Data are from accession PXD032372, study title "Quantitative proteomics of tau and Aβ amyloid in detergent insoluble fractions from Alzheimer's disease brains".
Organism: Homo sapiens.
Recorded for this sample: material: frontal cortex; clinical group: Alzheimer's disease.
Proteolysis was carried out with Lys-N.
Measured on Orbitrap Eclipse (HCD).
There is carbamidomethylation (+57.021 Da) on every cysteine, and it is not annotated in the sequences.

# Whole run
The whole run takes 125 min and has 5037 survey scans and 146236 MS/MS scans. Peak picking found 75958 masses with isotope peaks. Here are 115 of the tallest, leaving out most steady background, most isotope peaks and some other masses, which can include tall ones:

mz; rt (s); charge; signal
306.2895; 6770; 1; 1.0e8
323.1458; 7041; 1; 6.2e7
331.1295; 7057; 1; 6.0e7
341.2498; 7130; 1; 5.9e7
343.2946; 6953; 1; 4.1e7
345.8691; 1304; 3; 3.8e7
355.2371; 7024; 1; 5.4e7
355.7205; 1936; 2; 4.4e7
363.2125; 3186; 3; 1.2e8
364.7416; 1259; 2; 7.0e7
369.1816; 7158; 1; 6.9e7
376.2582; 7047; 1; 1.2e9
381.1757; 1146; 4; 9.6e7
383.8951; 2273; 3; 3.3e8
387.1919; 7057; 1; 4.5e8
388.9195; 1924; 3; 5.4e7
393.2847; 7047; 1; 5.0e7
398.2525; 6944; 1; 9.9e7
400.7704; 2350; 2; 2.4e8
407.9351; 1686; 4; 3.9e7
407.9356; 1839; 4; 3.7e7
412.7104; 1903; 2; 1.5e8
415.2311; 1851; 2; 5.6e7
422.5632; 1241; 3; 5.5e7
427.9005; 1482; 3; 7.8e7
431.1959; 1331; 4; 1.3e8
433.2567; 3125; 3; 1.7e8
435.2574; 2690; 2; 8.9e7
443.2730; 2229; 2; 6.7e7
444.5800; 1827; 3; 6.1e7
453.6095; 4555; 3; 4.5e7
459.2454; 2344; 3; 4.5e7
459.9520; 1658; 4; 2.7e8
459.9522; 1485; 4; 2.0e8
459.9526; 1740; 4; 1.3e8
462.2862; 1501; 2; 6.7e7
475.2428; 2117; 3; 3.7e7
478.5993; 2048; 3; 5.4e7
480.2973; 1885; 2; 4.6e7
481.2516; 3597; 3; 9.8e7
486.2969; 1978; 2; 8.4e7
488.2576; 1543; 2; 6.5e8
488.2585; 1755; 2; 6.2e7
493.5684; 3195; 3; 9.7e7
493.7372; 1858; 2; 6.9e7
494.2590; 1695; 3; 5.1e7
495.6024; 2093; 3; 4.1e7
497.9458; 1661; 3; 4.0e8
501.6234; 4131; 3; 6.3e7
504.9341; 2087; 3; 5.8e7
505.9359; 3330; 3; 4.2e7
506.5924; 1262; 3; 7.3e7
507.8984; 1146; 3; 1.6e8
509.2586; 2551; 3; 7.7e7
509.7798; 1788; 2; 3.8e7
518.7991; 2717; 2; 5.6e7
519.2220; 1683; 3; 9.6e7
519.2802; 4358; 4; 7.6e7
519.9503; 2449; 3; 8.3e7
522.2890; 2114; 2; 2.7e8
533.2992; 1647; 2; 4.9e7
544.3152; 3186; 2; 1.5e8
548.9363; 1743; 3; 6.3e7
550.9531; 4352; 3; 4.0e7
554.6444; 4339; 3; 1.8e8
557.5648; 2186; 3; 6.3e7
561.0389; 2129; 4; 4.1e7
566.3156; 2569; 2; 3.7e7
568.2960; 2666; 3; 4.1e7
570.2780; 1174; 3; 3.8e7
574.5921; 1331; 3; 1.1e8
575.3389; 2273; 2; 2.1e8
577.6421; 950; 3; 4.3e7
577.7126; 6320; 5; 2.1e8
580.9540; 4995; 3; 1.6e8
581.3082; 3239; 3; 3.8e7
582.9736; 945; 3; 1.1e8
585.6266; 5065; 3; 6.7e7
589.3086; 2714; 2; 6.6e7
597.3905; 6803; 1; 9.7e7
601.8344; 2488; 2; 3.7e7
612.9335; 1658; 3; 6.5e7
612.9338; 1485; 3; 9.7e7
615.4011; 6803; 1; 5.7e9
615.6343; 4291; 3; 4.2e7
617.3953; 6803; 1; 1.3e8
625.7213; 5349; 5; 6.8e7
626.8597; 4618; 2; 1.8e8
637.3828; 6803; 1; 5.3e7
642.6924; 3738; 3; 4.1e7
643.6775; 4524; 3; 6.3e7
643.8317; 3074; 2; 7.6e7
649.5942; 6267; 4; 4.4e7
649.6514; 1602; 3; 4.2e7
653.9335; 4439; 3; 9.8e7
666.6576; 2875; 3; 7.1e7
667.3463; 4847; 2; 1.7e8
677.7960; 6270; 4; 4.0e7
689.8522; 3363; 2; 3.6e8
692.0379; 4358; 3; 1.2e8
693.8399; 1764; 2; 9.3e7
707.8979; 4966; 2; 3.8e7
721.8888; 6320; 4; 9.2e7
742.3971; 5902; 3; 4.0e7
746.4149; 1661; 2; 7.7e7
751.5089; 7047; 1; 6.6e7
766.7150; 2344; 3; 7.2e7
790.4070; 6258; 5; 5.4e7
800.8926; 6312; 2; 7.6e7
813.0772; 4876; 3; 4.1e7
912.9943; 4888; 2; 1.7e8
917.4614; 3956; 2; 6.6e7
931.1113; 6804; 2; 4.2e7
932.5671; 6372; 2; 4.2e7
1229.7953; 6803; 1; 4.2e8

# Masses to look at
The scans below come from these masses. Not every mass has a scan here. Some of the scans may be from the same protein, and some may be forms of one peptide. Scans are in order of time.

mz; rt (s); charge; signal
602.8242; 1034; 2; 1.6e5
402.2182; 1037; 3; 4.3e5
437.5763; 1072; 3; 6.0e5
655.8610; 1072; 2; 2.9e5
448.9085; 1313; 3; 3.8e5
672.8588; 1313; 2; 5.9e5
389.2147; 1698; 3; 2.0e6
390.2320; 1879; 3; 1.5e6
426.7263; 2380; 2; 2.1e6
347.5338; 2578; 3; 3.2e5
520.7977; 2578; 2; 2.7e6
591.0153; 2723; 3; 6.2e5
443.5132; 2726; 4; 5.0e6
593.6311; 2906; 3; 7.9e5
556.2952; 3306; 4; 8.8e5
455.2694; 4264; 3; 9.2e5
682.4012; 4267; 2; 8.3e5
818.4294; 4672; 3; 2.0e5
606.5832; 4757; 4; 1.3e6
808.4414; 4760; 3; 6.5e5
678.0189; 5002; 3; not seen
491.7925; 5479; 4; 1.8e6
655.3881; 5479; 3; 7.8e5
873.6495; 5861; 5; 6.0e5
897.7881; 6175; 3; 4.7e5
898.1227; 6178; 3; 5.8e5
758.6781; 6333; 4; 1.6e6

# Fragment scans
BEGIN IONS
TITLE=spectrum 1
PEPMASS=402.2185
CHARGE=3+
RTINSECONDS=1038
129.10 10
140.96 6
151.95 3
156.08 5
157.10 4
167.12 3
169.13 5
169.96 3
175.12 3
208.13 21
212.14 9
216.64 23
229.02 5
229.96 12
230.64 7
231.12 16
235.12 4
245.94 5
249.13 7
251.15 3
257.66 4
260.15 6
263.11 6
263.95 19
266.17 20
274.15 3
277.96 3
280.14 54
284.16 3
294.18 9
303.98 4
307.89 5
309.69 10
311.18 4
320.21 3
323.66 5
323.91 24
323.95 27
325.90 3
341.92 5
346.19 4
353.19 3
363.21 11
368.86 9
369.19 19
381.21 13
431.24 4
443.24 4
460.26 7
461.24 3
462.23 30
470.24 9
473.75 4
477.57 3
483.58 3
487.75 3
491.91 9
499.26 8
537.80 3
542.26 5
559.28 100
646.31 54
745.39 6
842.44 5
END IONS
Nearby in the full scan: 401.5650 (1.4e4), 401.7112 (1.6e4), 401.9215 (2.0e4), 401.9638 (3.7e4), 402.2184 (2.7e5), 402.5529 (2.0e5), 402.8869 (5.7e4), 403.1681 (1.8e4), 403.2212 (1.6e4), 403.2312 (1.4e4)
Peaks accounted for: 462.23: y4, 559.28: y5, 280.14: y5^2, 646.31: y6, 323.66: y6^2, 745.39: y7, 842.44: y8, 470.24: y9^2, 363.21: b3, 460.26: b4, 230.64: b4^2, 542.26: y5-NH3, 461.24: y9-H2O^2, 249.13: b2-NH3, 346.19: b3-NH3, 443.24: b4-NH3, 235.12: internal HP, 284.16: internal PVS, 311.18: internal PGR, 381.21: internal PPVS, 431.24: internal HPPV
Plausible peptides:
1. KHPPVSPGRTE - 0.99
Protein: Ankyrin-2 (ANK2, Q01484)

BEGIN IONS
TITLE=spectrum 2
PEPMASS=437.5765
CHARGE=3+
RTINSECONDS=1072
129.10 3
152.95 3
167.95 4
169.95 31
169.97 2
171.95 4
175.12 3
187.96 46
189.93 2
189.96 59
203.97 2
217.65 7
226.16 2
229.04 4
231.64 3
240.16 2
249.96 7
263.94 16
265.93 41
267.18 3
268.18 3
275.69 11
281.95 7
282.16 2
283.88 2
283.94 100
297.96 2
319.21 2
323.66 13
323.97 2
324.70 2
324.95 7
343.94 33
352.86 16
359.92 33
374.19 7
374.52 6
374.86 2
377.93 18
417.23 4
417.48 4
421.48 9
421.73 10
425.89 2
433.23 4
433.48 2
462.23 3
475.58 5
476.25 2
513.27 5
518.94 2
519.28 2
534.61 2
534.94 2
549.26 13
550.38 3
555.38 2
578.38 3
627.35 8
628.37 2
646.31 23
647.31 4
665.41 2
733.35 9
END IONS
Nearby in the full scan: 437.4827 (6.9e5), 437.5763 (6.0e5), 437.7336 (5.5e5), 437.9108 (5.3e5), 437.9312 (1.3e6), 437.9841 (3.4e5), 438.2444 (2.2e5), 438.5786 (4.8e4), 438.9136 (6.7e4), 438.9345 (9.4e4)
Peaks accounted for: 462.23: y4, 549.26: y5, 646.31: y6, 323.66: y6^2, 733.35: y7, 240.16: b4^2, 578.38: b5, 665.41: b6, 268.18: b2-NH3, 231.64: b4-NH3^2, 324.70: b6-NH3^2, 550.38: a5
Plausible peptides:
1. KRPPVSPSGRTE - 0.90
Protein: Ankyrin-2 (ANK2, Q01484)

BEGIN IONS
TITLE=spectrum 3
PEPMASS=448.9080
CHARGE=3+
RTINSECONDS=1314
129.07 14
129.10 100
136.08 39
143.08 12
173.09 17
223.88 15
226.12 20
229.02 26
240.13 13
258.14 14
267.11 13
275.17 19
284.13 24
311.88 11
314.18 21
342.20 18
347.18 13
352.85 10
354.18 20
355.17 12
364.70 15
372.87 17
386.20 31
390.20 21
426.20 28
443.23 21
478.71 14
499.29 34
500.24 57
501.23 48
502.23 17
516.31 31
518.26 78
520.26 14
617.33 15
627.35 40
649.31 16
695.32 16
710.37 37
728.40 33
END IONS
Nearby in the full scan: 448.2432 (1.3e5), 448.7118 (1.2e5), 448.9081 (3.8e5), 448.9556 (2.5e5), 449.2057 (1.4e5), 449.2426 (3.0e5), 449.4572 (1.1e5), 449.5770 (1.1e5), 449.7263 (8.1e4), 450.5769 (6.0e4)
Peaks accounted for: 275.17: y3, 390.20: y4, 518.26: y5, 617.33: y6, 258.14: b2, 386.20: b3, 499.29: b4, 627.35: b5, 314.18: b5^2, 728.40: b6, 364.70: b6^2, 129.07: y2-H2O, 500.24: y5-H2O, 501.23: y5-NH3, 240.13: b2-H2O, 710.37: b6-H2O, 443.23: precursor-NH3^3
Plausible peptides:
1. KEQLQTVQDKAG - 0.99
Protein: Ankyrin-2 (ANK2, Q01484)

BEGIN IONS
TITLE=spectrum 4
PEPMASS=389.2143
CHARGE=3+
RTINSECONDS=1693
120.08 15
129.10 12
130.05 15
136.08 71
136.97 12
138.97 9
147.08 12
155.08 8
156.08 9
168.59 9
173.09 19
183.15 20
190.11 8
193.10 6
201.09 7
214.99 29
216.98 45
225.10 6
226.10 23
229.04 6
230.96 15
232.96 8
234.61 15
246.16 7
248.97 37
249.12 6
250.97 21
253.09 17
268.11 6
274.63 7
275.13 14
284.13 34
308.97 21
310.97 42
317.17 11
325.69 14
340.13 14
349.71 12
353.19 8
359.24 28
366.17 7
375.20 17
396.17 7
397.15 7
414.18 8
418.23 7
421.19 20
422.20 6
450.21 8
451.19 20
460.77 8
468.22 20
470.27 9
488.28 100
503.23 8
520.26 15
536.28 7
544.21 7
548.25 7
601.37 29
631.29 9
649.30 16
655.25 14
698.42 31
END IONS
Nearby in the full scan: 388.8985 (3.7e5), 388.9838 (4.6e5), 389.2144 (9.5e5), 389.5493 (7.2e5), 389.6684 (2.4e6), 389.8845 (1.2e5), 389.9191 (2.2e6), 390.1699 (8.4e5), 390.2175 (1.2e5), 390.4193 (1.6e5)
Peaks accounted for: 359.24: y3, 488.28: y4, 601.37: y5, 698.42: y6, 349.71: y6^2, 353.19: b3, 468.22: b4, 234.61: b4^2, 470.27: y4-H2O, 168.59: b3-NH3^2, 450.21: b4-H2O, 451.19: b4-NH3, 226.10: b4-NH3^2, 548.25: b5-NH3, 274.63: b5-NH3^2, 340.13: internal SHD
Plausible peptides:
1. KSHDPIEARL - 0.99
Protein: Ankyrin-2 (ANK2, Q01484)

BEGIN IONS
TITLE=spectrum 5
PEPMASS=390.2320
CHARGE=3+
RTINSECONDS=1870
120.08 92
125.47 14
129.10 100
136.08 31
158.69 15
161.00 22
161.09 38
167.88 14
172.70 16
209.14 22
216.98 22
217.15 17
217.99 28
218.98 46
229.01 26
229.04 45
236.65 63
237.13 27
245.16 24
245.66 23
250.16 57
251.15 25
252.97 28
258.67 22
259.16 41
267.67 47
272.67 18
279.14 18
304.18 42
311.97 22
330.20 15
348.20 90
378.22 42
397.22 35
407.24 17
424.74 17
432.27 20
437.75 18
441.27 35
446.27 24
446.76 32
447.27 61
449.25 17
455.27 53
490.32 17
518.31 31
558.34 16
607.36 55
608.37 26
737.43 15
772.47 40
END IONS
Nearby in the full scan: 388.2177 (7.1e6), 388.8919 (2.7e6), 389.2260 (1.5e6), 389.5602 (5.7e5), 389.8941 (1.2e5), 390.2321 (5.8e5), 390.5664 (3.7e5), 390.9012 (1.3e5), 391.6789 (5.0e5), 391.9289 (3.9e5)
Peaks accounted for: 161.09: y2, 397.22: y4, 607.36: y6, 304.18: y6^2, 129.10: b2^2, 330.20: b6^2, 772.47: b7, 455.27: b8^2, 272.67: b5-H2O^2, 446.27: b8-H2O^2, 446.76: b8-NH3^2, 348.20: internal PLH, 449.25: internal TPLH, 518.31: internal PLHVA, 120.08: immonium F
Plausible peptides:
1. KKGFTPLHVAA - 0.99
Protein: Ankyrin-2 (ANK2, Q01484) (or a close relative)

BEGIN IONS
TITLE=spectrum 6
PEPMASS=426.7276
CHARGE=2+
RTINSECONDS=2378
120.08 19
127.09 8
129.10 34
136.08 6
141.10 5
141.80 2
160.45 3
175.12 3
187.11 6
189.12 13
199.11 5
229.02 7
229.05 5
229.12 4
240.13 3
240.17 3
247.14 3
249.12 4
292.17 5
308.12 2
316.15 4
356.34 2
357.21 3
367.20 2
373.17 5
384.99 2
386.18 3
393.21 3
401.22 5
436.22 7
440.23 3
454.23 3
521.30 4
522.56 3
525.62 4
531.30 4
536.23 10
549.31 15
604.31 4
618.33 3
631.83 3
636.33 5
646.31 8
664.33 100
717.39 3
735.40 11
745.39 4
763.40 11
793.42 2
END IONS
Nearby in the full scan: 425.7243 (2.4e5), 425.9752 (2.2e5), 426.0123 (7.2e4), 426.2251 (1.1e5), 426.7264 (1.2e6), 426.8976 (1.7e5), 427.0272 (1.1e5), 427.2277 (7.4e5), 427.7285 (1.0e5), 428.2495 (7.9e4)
Peaks accounted for: 189.12: y2, 292.17: b2, 436.22: b4, 549.31: b5, 664.33: b6, 763.40: b7, 531.30: b5-H2O, 646.31: b6-H2O, 745.39: b7-H2O, 521.30: a5, 636.33: a6, 735.40: a7, 229.12: internal LD, 308.12: internal YGS, 316.15: internal SLD, 373.17: internal GSLD, 136.08: immonium Y
Plausible peptides:
1. KYGSLDVA - 0.99
Protein: Ankyrin-2 (ANK2, Q01484)

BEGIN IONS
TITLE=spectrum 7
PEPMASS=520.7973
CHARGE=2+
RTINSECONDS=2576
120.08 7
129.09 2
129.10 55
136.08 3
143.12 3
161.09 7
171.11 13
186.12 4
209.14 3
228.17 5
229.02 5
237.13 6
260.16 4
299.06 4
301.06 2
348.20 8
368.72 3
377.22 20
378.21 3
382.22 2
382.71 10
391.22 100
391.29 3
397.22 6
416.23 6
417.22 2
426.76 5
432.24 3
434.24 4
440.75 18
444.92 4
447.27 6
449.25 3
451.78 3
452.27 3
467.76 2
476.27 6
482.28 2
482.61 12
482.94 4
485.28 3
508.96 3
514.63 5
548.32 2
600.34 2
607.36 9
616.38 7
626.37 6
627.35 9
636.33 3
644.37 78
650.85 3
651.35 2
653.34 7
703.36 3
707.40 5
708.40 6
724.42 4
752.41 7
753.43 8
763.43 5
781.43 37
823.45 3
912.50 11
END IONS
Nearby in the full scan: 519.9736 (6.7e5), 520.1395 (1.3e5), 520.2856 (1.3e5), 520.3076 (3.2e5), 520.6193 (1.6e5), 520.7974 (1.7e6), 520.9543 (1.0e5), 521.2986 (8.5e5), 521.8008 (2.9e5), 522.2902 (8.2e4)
Relative to scan 5, the neutral mass is about 128.09 Da lighter. The peaks in common include scan 5's y2, y4 and y6. Shifted by that mass, divided by the ion's charge: scan 5's b7 to 644.37 (b6 here), b8^2 to 391.22 (b7^2 here).
Peaks accounted for: 161.09: y2, 260.16: y3, 397.22: y4, 607.36: y6, 708.40: y7, 912.50: y9, 186.12: b2, 434.24: b4, 644.37: b6, 781.43: b7, 391.22: b7^2, 440.75: b8^2, 476.27: b9^2, 416.23: b4-H2O, 417.22: b4-NH3, 626.37: b6-H2O, 627.35: b6-NH3, 763.43: b7-H2O, 382.22: b7-H2O^2, 382.71: b7-NH3^2, 432.24: b8-NH3^2, 467.76: b9-NH3^2, 616.38: a6, 143.12: internal VA-CO, 171.11: internal VA, 209.14: internal HV-CO, 237.13: internal HV, 348.20: internal PLH, 447.27: internal PLHV, 449.25: internal TPLH, 120.08: immonium F
Plausible peptides:
1. KGFTPLHVAA - 0.99
Protein: Ankyrin-2 (ANK2, Q01484) (or a close relative)

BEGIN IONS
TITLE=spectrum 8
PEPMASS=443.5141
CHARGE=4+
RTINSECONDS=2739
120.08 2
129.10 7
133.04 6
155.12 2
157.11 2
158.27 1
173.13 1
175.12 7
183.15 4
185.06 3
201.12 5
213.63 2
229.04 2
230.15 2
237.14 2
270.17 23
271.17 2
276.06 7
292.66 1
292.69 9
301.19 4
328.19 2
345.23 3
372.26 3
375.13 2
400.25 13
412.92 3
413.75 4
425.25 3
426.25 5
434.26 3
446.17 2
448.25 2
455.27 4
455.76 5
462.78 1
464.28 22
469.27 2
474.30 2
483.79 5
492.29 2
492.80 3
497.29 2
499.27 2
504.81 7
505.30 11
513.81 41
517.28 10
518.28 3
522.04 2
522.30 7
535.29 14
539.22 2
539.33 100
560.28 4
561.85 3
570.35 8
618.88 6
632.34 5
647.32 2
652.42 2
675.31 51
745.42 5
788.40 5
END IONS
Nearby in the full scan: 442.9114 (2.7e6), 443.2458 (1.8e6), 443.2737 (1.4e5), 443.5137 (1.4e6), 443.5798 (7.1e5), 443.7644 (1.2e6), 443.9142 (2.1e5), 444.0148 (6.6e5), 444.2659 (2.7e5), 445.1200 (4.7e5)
Peaks accounted for: 175.12: y1, 292.69: y4^2, 413.75: y6^2, 464.28: y7^2, 513.81: y8^2, 570.35: y9^2, 618.88: y10^2, 412.92: y10^3, 301.19: b3, 448.25: b4, 535.29: b5, 632.34: b6, 745.42: b7, 157.11: y1-H2O, 455.27: y7-H2O^2, 455.76: y7-NH3^2, 504.81: y8-H2O^2, 505.30: y8-NH3^2, 561.85: y9-NH3^2, 517.28: b5-H2O, 120.08: immonium F
Plausible peptides:
1. KATFSPIVTLEPRRR - 0.99
Protein: Ankyrin-2 (ANK2, Q01484)
Likely co-fragmented peptide: KTAVCDIPPRGL/3 at m/z 442.91, with 230.15: b2, 345.23: y3, 400.25: b4, 539.33: y5, 560.28: b5, 675.31: b6, 788.40: b7

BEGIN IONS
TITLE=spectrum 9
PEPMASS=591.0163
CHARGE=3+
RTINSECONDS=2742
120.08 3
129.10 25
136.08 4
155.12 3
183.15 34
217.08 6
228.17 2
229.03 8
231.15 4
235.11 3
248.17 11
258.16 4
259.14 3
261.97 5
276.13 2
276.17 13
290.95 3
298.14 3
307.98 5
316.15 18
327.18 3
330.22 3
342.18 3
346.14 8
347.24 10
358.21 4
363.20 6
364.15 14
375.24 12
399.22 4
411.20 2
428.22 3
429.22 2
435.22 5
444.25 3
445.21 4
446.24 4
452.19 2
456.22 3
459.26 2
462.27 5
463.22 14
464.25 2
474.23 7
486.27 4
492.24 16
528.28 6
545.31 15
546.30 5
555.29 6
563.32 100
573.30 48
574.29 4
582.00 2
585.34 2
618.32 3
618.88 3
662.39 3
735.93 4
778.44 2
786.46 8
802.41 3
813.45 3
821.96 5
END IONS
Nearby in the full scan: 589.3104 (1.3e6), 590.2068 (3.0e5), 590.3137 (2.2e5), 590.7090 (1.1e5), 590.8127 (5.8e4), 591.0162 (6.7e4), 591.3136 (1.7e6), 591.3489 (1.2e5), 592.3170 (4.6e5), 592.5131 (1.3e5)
Peaks accounted for: 618.88: y10^2, 662.39: y11^2, 735.93: y12^2, 786.46: y13^2, 821.96: y14^2, 813.45: y14-NH3^2, 259.14: b5-H2O^2, 585.34: precursor-NH3^3, 120.08: immonium F
Plausible peptides:
1. KATFSPIVTLEPRRR - 0.90
Protein: Ankyrin-2 (ANK2, Q01484)

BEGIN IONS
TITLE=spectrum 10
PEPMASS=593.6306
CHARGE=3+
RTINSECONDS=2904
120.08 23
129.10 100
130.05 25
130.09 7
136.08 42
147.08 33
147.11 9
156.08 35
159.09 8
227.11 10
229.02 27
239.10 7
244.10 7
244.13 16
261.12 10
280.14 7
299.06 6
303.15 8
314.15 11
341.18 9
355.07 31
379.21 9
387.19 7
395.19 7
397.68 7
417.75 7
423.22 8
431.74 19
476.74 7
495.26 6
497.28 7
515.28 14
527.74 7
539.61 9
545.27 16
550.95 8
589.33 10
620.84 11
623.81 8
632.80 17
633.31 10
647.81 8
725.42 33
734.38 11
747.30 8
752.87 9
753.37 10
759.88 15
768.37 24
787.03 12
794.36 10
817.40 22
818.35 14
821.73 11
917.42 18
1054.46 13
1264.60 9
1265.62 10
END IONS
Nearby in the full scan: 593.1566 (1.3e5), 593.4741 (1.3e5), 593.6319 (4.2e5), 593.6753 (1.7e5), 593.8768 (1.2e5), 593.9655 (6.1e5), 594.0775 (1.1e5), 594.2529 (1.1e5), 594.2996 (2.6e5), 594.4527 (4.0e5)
Peaks accounted for: 147.08: y1, 261.12: y2, 747.30: y6, 818.35: y7, 917.42: y8, 1054.46: y9, 527.74: y9^2, 1264.60: y11, 632.80: y11^2, 768.37: y14^2, 244.13: b2, 515.28: b5, 725.42: b7, 431.74: b8^2, 620.84: b12^2, 759.88: b14^2, 130.05: y1-NH3, 623.81: y11-H2O^2, 497.28: b5-H2O, 423.22: b8-NH3^2, 379.21: internal HVAA, 387.19: internal N(deam)GLT, 136.08: immonium Y
Plausible peptides:
1. KN(deam)GLTPLHVAAHYDNQ - 0.99
Protein: Ankyrin-2 (ANK2, Q01484)

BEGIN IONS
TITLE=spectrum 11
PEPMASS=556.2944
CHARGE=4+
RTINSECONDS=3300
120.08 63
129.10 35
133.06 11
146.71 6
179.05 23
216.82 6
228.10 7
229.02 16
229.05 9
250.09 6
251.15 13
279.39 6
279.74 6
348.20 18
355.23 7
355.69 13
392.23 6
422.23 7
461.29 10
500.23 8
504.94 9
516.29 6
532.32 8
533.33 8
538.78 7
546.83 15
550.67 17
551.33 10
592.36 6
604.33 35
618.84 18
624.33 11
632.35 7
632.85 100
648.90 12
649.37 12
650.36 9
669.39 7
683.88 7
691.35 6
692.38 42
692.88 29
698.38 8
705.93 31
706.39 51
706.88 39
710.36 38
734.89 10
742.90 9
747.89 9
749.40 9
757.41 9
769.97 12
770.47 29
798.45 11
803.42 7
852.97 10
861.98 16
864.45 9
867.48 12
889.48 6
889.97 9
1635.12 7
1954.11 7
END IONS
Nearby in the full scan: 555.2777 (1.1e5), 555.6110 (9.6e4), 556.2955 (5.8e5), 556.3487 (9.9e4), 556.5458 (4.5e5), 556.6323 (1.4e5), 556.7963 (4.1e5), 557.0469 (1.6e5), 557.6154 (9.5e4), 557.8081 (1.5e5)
Peaks accounted for: 179.05: y1, 250.09: y2, 500.23: y4, 710.36: y6, 355.69: y6^2, 546.83: b10^2, 604.33: b11^2, 632.85: b12^2, 422.23: b12^3, 706.39: b13^2, 504.94: b14^3, 861.98: b16^2, 624.33: b12-NH3^2, 747.89: b14-H2O^2, 852.97: b16-H2O^2, 251.15: internal LH, 348.20: internal PLH, 461.29: internal PLHI, 120.08: immonium F
Plausible peptides:
1. KRANPNARALN(deam)GFTPLHIAC - 0.85
2. none of these - 0.15
Protein: Ankyrin-2 (ANK2, Q01484)

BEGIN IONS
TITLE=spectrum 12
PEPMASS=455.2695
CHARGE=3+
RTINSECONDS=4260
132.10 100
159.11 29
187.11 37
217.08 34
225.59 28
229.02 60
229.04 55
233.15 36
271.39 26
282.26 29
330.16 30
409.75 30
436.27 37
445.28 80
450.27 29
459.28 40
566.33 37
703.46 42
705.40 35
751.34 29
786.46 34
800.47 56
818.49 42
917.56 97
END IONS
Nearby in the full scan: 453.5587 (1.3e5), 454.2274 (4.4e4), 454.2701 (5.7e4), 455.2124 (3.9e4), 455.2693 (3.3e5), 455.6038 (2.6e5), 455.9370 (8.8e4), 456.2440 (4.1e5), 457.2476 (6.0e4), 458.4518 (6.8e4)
Peaks accounted for: 132.10: y1, 233.15: y2, 818.49: b7, 409.75: b7^2, 917.56: b8, 459.28: b8^2, 566.33: b10^2, 330.16: y3-H2O, 800.47: b7-H2O, 450.27: b8-H2O^2, 159.11: internal SV-CO, 187.11: internal SV, 217.08: internal DT
Plausible peptides:
1. KRLGYISVVDTL - 0.90
Protein: Ankyrin-2 (ANK2, Q01484)

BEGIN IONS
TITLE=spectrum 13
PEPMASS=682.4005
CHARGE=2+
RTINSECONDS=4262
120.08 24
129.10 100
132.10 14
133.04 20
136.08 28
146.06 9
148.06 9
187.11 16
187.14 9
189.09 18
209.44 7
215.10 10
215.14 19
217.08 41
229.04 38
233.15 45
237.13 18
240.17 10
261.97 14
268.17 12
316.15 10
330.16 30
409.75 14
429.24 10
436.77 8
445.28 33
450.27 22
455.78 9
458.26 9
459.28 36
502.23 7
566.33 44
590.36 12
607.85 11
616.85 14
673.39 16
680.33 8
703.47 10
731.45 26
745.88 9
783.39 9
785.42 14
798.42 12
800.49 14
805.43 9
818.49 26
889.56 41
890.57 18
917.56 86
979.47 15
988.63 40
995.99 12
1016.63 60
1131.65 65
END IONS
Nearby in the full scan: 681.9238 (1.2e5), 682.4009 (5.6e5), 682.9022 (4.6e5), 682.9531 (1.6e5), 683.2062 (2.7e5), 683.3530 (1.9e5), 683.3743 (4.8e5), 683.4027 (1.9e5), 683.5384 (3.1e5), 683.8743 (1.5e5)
Same neutral mass as scan 12, in a different charge state and at about the same time. Shared peaks include that scan's b7, b7^2, b8, b8^2, b10^2, y1 and y2.
Peaks accounted for: 132.10: y1, 233.15: y2, 731.45: b6, 818.49: b7, 409.75: b7^2, 917.56: b8, 459.28: b8^2, 1016.63: b9, 1131.65: b10, 566.33: b10^2, 616.85: b11^2, 215.14: y2-H2O, 330.16: y3-H2O, 429.24: y4-H2O, 800.49: b7-H2O, 450.27: b8-H2O^2, 607.85: b11-H2O^2, 889.56: a8, 988.63: a9, 673.39: precursor-H2O^2, 187.11: internal SV, 189.09: internal DT-CO, 215.10: internal VD, 217.08: internal DT, 316.15: internal VDT, 136.08: immonium Y
Plausible peptides:
1. KRLGYISVVDTL - 0.99
Protein: Ankyrin-2 (ANK2, Q01484)

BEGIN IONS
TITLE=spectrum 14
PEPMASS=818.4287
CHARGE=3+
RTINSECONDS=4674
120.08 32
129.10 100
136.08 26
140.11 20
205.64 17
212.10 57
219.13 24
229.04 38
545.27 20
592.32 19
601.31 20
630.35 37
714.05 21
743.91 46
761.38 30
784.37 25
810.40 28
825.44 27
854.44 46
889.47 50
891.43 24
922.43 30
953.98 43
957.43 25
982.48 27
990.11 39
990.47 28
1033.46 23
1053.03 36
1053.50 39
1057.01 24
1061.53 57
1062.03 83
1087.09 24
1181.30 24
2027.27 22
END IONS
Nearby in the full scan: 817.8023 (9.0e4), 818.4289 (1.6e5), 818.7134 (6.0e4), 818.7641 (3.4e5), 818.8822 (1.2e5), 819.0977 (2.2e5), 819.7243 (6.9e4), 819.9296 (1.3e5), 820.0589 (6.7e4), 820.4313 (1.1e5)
Peaks accounted for: 219.13: y2, 129.10: b2^2, 630.35: b11^2, 743.91: b13^2, 825.44: b14^2, 889.47: b16^2, 953.98: b17^2, 1061.53: b19^2, 1053.03: b19-NH3^2, 136.08: immonium Y, 1062.03: b19^2 M+1
Plausible peptides:
1. KKNQM(ox)QIASTLLNYGAETNIVT - 0.90
Protein: Ankyrin-2 (ANK2, Q01484)

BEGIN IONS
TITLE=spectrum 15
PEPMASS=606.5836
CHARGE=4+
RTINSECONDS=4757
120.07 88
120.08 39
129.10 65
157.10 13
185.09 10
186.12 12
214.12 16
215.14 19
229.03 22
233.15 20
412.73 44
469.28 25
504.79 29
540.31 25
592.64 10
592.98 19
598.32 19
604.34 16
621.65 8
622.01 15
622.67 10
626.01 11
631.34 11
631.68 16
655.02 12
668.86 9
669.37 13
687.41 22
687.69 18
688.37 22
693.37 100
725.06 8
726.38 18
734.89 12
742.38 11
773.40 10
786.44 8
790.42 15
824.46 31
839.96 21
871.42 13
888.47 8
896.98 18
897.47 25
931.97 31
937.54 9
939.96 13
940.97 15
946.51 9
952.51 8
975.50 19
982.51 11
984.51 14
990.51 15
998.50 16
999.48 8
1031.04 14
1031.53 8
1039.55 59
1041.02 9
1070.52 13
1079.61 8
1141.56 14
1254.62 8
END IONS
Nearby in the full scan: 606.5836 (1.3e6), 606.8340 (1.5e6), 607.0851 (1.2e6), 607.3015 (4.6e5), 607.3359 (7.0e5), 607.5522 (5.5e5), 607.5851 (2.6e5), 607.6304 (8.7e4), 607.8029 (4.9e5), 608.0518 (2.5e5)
Peaks accounted for: 120.07: y1, 233.15: y2, 687.41: b7, 824.46: b8, 412.73: b8^2, 937.54: b9, 469.28: b9^2, 504.79: b10^2, 1079.61: b11, 540.31: b11^2, 604.34: b12^2, 668.86: b13^2, 726.38: b14^2, 790.42: b15^2, 839.96: b16^2, 896.98: b17^2, 598.32: b17^3, 946.51: b18^2, 631.34: b18^3, 655.02: b19^3, 1039.55: b20^2, 693.37: b20^3, 215.14: y2-H2O, 734.89: y14-H2O^2, 888.47: b17-NH3^2, 1031.04: b20-NH3^2, 186.12: internal VN-CO, 214.12: internal VN, 631.68: b18^3 M+1, 669.37: b13^2 M+1
Plausible peptides:
1. KSGLTSLHLAAQEDKVNVADILT - 0.99
Protein: Ankyrin-2 (ANK2, Q01484)

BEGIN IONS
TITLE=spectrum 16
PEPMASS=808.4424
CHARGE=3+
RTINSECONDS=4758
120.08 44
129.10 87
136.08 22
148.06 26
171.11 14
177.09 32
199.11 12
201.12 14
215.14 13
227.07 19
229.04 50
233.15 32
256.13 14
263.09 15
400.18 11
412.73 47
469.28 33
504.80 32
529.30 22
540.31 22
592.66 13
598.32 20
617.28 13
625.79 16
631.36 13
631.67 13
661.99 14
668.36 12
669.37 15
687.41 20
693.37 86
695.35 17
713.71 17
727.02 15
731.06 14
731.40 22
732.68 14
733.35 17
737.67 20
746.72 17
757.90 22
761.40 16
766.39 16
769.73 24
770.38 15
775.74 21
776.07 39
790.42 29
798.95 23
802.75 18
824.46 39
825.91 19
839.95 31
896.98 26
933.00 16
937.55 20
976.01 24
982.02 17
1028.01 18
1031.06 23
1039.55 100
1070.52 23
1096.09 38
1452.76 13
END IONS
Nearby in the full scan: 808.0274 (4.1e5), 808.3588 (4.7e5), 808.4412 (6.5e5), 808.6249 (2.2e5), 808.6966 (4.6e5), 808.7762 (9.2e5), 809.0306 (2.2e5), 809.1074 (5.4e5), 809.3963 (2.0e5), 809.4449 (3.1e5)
Same neutral mass as scan 15, at another charge and at about the same time. Shared peaks include scan 15's b9^2, b10^2, b11^2, b15^2, b16^2, b17^2, b20^2 and y2.
Peaks accounted for: 233.15: y2, 631.36: y6, 687.41: b7, 824.46: b8, 412.73: b8^2, 937.55: b9, 469.28: b9^2, 504.80: b10^2, 540.31: b11^2, 790.42: b15^2, 839.95: b16^2, 896.98: b17^2, 982.02: b19^2, 1039.55: b20^2, 1096.09: b21^2, 215.14: y2-H2O, 199.11: b2-NH3, 256.13: b3-NH3, 802.75: precursor-NH3^3, 400.18: internal AAQE
Plausible peptides:
1. KSGLTSLHLAAQEDKVNVADILT - 0.99
Protein: Ankyrin-2 (ANK2, Q01484)

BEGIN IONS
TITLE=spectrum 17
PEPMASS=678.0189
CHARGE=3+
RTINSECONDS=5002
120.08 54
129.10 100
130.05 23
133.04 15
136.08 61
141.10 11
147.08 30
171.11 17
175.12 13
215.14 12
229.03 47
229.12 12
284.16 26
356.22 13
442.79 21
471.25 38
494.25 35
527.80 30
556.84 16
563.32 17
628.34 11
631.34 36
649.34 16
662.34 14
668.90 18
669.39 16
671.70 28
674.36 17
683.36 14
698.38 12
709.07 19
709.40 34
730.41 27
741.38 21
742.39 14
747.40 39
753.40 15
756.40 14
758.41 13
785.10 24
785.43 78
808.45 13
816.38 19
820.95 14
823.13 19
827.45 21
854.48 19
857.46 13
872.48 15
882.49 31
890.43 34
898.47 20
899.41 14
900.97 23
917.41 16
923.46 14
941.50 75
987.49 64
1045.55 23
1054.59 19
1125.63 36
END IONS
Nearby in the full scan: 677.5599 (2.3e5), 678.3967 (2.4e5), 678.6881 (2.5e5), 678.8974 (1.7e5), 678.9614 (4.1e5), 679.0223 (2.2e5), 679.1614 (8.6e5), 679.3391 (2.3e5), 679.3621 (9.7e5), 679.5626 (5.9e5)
Peaks accounted for: 631.34: y5, 730.41: y6, 890.43: y7, 987.49: y8, 494.25: y8^2, 882.49: b8, 1045.55: b9, 229.12: y2-H2O, 683.36: internal PLEITE, 133.04: immonium C(cam), 136.08: immonium Y
Plausible peptides:
1. KAPLEITEYPCVEVRID - 0.90
Protein: Ankyrin-2 (ANK2, Q01484)

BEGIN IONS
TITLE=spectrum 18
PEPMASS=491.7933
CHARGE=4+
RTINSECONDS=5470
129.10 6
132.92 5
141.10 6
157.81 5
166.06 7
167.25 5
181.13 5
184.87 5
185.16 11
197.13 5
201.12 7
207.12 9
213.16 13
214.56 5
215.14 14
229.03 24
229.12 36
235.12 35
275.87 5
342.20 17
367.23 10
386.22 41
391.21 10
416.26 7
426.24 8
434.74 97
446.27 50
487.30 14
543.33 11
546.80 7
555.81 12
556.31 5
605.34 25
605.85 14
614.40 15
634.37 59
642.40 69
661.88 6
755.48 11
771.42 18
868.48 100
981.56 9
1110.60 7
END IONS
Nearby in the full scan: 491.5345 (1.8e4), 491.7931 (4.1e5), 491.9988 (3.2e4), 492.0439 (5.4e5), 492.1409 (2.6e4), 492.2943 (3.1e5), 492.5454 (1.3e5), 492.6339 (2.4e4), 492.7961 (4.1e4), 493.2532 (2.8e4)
Peaks accounted for: 416.26: y4, 487.30: y5, 634.37: y6, 771.42: y7, 386.22: y7^2, 868.48: y8, 434.74: y8^2, 981.56: y9, 1110.60: y10, 555.81: y10^2, 605.34: y11^2, 661.88: y12^2, 446.27: b4, 543.33: b5, 642.40: b6, 755.48: b7, 546.80: y10-H2O^2, 614.40: a6, 185.16: internal VI-CO, 197.13: internal PV, 201.12: internal VE-CO, 207.12: internal PH-CO, 213.16: internal VI, 229.12: internal VE, 235.12: internal PH, 342.20: internal IVE, 367.23: internal LGPV
Plausible peptides:
1. KFLGPVIVEIPHFAALRG - 0.99
Protein: Ankyrin-2 (ANK2, Q01484)

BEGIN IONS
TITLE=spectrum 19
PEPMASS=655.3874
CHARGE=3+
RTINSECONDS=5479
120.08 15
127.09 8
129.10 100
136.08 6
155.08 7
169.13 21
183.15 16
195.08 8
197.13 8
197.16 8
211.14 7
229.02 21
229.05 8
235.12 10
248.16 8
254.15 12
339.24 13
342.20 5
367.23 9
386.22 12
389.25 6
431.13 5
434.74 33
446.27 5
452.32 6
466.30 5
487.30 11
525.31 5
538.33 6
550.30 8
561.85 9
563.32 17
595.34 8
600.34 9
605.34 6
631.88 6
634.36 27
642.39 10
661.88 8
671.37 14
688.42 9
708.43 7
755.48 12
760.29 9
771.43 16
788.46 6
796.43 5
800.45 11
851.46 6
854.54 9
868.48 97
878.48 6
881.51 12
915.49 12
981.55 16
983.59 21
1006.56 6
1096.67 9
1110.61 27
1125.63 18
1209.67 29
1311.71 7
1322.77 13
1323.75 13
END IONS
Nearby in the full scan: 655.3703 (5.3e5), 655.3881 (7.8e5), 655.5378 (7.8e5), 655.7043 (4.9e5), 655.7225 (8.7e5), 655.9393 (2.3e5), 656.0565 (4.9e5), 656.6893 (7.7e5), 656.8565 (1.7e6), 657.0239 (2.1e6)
The same neutral mass as scan 18, at another charge and at about the same time. Shared peaks include scan 18's y7, y7^2, y8, y8^2, y9, y10, y11^2 and y12^2.
Peaks accounted for: 487.30: y5, 634.36: y6, 771.43: y7, 386.22: y7^2, 868.48: y8, 434.74: y8^2, 981.55: y9, 1110.61: y10, 1209.67: y11, 605.34: y11^2, 1322.77: y12, 661.88: y12^2, 788.46: y15^2, 389.25: b3, 446.27: b4, 642.39: b6, 755.48: b7, 854.54: b8, 983.59: b9, 1096.67: b10, 851.46: y8-NH3, 525.31: b5-H2O, 127.09: internal GP-CO, 155.08: internal GP, 169.13: internal PV-CO, 183.15: internal IP-CO, 197.13: internal PV, 211.14: internal IP, 235.12: internal PH, 254.15: internal GPV, 342.20: internal IVE, 367.23: internal LGPV, 538.33: internal PVIVE, 120.08: immonium F
Plausible peptides:
1. KFLGPVIVEIPHFAALRG - 0.99
Protein: Ankyrin-2 (ANK2, Q01484)
Likely co-fragmented peptide: KVLDSGAPIKIPVGPETLGRIM(ox)NVIGEPIDERGPIKT/6 at m/z 655.20, with 248.16: y2, 600.34: b6, 881.51: b9, 915.49: y8, 1125.63: y10

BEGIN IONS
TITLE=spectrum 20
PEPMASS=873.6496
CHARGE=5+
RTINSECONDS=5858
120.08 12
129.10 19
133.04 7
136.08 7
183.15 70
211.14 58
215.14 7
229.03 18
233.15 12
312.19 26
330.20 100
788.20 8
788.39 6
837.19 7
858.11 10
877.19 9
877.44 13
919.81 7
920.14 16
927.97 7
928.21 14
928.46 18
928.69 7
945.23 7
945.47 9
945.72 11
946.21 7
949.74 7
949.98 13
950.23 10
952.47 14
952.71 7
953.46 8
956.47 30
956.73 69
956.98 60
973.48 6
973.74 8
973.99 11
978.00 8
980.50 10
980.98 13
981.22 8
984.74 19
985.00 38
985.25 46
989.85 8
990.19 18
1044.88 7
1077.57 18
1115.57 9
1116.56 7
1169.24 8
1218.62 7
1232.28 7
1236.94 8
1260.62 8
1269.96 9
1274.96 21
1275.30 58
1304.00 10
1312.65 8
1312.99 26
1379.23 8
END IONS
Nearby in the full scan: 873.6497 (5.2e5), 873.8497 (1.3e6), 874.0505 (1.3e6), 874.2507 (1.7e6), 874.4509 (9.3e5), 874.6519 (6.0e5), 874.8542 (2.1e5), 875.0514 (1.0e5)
Peaks accounted for: 233.15: y2, 330.20: y3, 858.11: b22^3, 1379.23: b24^2, 919.81: b24^3, 989.85: b26^3, 1115.57: b29^3, 1236.94: b32^3, 1274.96: b33^3, 1312.65: b34^3, 215.14: y2-H2O, 312.19: y3-H2O, 952.47: y17-H2O^2, 953.46: b8-H2O, 120.08: immonium F, 133.04: immonium C(cam), 136.08: immonium Y, 920.14: b24^3 M+1, 1275.30: b33^3 M+1, 1312.99: b34^3 M+1
Plausible peptides:
1. KTLEQQENFAEVARSRDVEVLEGKPIYVDCFGNLVPLT - 0.60
2. none of these - 0.40
Protein: Ankyrin-2 (ANK2, Q01484), if the peptide is right

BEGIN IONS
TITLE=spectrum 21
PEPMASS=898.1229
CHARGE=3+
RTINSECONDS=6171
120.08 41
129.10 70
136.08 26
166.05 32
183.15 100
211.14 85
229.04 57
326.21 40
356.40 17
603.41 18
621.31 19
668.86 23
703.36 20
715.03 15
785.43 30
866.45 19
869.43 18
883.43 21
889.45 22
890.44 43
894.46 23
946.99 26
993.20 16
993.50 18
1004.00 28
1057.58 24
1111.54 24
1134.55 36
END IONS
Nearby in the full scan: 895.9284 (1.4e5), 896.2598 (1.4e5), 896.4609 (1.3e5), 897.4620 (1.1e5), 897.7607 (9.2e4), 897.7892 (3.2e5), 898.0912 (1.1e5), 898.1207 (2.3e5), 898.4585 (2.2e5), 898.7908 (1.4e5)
Peaks accounted for: 326.21: y3, 1057.58: b10, 890.44: b16^2, 946.99: b17^2, 1004.00: b18^2, 1134.55: b20^2, 211.14: b2-NH3, 136.08: immonium Y
Plausible peptides:
1. KVEKDSTGLVN(deam)YLTDDLNTCVPLP - 0.60
2. KVEKDSTGLVNYLTDDLNTCVPLP with an M+1 precursor - 0.15
3. none of these - 0.25
The 1 Da shift has two readings: isotope or deamidation.
Protein: Ankyrin-2 (ANK2, Q01484), if the peptide is right

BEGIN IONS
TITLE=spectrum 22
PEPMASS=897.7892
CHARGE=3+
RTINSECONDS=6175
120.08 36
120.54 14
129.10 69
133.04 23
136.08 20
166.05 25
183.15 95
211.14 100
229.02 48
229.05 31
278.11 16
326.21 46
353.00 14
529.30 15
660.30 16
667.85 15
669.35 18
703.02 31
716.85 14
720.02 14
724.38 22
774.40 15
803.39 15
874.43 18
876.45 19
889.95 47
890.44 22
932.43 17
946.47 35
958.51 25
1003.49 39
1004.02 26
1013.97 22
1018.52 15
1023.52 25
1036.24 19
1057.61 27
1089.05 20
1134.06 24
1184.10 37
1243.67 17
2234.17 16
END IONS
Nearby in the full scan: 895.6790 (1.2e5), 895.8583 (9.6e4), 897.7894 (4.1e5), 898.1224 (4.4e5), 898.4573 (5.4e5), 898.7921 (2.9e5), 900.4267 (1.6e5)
Peaks accounted for: 326.21: y3, 958.51: b9, 1057.61: b10, 529.30: b10^2, 667.85: b12^2, 724.38: b13^2, 889.95: b16^2, 946.47: b17^2, 1003.49: b18^2, 1134.06: b20^2, 211.14: b2-NH3, 669.35: b6-H2O, 133.04: immonium C(cam), 136.08: immonium Y
Plausible peptides:
1. KVEKDSTGLVNYLTDDLNTCVPLP - 0.90
Protein: Ankyrin-2 (ANK2, Q01484)

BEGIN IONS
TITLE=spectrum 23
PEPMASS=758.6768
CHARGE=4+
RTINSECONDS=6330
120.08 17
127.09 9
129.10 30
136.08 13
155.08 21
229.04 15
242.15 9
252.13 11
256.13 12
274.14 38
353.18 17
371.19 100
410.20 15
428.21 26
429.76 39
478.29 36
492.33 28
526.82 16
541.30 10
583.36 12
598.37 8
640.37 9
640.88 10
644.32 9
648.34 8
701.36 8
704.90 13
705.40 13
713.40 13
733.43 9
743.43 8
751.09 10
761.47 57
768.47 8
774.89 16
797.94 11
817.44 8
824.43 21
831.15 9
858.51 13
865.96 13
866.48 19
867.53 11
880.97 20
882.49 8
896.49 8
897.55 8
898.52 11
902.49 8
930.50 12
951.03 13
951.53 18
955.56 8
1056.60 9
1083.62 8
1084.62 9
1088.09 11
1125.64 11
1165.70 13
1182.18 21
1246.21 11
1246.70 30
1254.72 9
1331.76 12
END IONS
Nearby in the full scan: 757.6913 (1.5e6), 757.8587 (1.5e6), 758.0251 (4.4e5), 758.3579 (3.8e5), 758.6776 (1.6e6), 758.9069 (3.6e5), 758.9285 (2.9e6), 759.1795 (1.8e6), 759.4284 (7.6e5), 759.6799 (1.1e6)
Peaks accounted for: 274.14: y3, 371.19: y4, 428.21: y5, 541.30: y6, 127.09: b3^3, 492.33: b4, 761.47: b7, 858.51: b8, 429.76: b8^2, 478.29: b9^2, 526.82: b10^2, 1165.70: b11, 583.36: b11^2, 640.37: b12^2, 704.90: b13^2, 797.94: b15^2, 1125.64: b21^2, 1182.18: b22^2, 1246.21: b23^2, 831.15: b23^3, 256.13: y3-H2O, 353.18: y4-H2O, 410.20: y5-H2O, 155.08: internal GP, 242.15: internal LQ, 252.13: internal GPP, 1246.70: b23^2 M+1
Plausible peptides:
1. KLHLPTAPPPLNEGESLVSRILQLGPPGT - 0.99
Protein: Ankyrin-2 (ANK2, Q01484)

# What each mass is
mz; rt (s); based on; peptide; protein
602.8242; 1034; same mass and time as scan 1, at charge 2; KHPPVSPGRTE; ANK2
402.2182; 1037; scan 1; KHPPVSPGRTE; ANK2
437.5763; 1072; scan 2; KRPPVSPSGRTE; ANK2
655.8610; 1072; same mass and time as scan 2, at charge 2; KRPPVSPSGRTE; ANK2
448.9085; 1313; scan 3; KEQLQTVQDKAG; ANK2
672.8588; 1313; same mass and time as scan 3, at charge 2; KEQLQTVQDKAG; ANK2
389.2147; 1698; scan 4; KSHDPIEARL; ANK2
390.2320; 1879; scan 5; KKGFTPLHVAA; ANK2 (or a close relative)
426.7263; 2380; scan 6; KYGSLDVA; ANK2
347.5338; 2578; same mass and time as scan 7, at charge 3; KGFTPLHVAA; ANK2 (or a close relative)
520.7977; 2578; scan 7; KGFTPLHVAA; ANK2 (or a close relative)
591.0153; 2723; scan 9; KATFSPIVTLEPRRR; ANK2
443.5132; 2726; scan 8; KATFSPIVTLEPRRR; ANK2
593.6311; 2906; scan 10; KN(deam)GLTPLHVAAHYDNQ; ANK2
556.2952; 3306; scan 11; KRANPNARALN(deam)GFTPLHIAC; ANK2
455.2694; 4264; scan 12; KRLGYISVVDTL; ANK2
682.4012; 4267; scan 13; KRLGYISVVDTL; ANK2
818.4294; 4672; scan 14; KKNQM(ox)QIASTLLNYGAETNIVT; ANK2
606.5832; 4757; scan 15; KSGLTSLHLAAQEDKVNVADILT; ANK2
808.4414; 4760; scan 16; KSGLTSLHLAAQEDKVNVADILT; ANK2
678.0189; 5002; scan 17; KAPLEITEYPCVEVRID; ANK2
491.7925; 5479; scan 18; KFLGPVIVEIPHFAALRG; ANK2
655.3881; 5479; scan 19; KFLGPVIVEIPHFAALRG; ANK2
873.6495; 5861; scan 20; KTLEQQENFAEVARSRDVEVLEGKPIYVDCFGNLVPLT (uncertain); ANK2, if the peptide is right
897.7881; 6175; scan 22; KVEKDSTGLVNYLTDDLNTCVPLP; ANK2
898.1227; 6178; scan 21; KVEKDSTGLVN(deam)YLTDDLNTCVPLP (uncertain); ANK2, if the peptide is right
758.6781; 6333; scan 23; KLHLPTAPPPLNEGESLVSRILQLGPPGT; ANK2

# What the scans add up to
- Scans 1, 2, 3, 4, 5, 6, 7, 8, 9, 10, 11, 12, 13, 14, 15, 16, 17, 18, 19, 22 and 23: 17 peptides of Ankyrin-2 (ANK2, Q01484). These scans cover residues 387-406, 561-579, 594-609, 638-659, 693-715, 802-813, 1043-1089, 1213-1227, 1335-1344, 1606-1622, 1628-1663 and 1912-1934 of its 3957 residues. 2 of the peptides could also come from a close relative. Scans 20 and 21 may belong here too.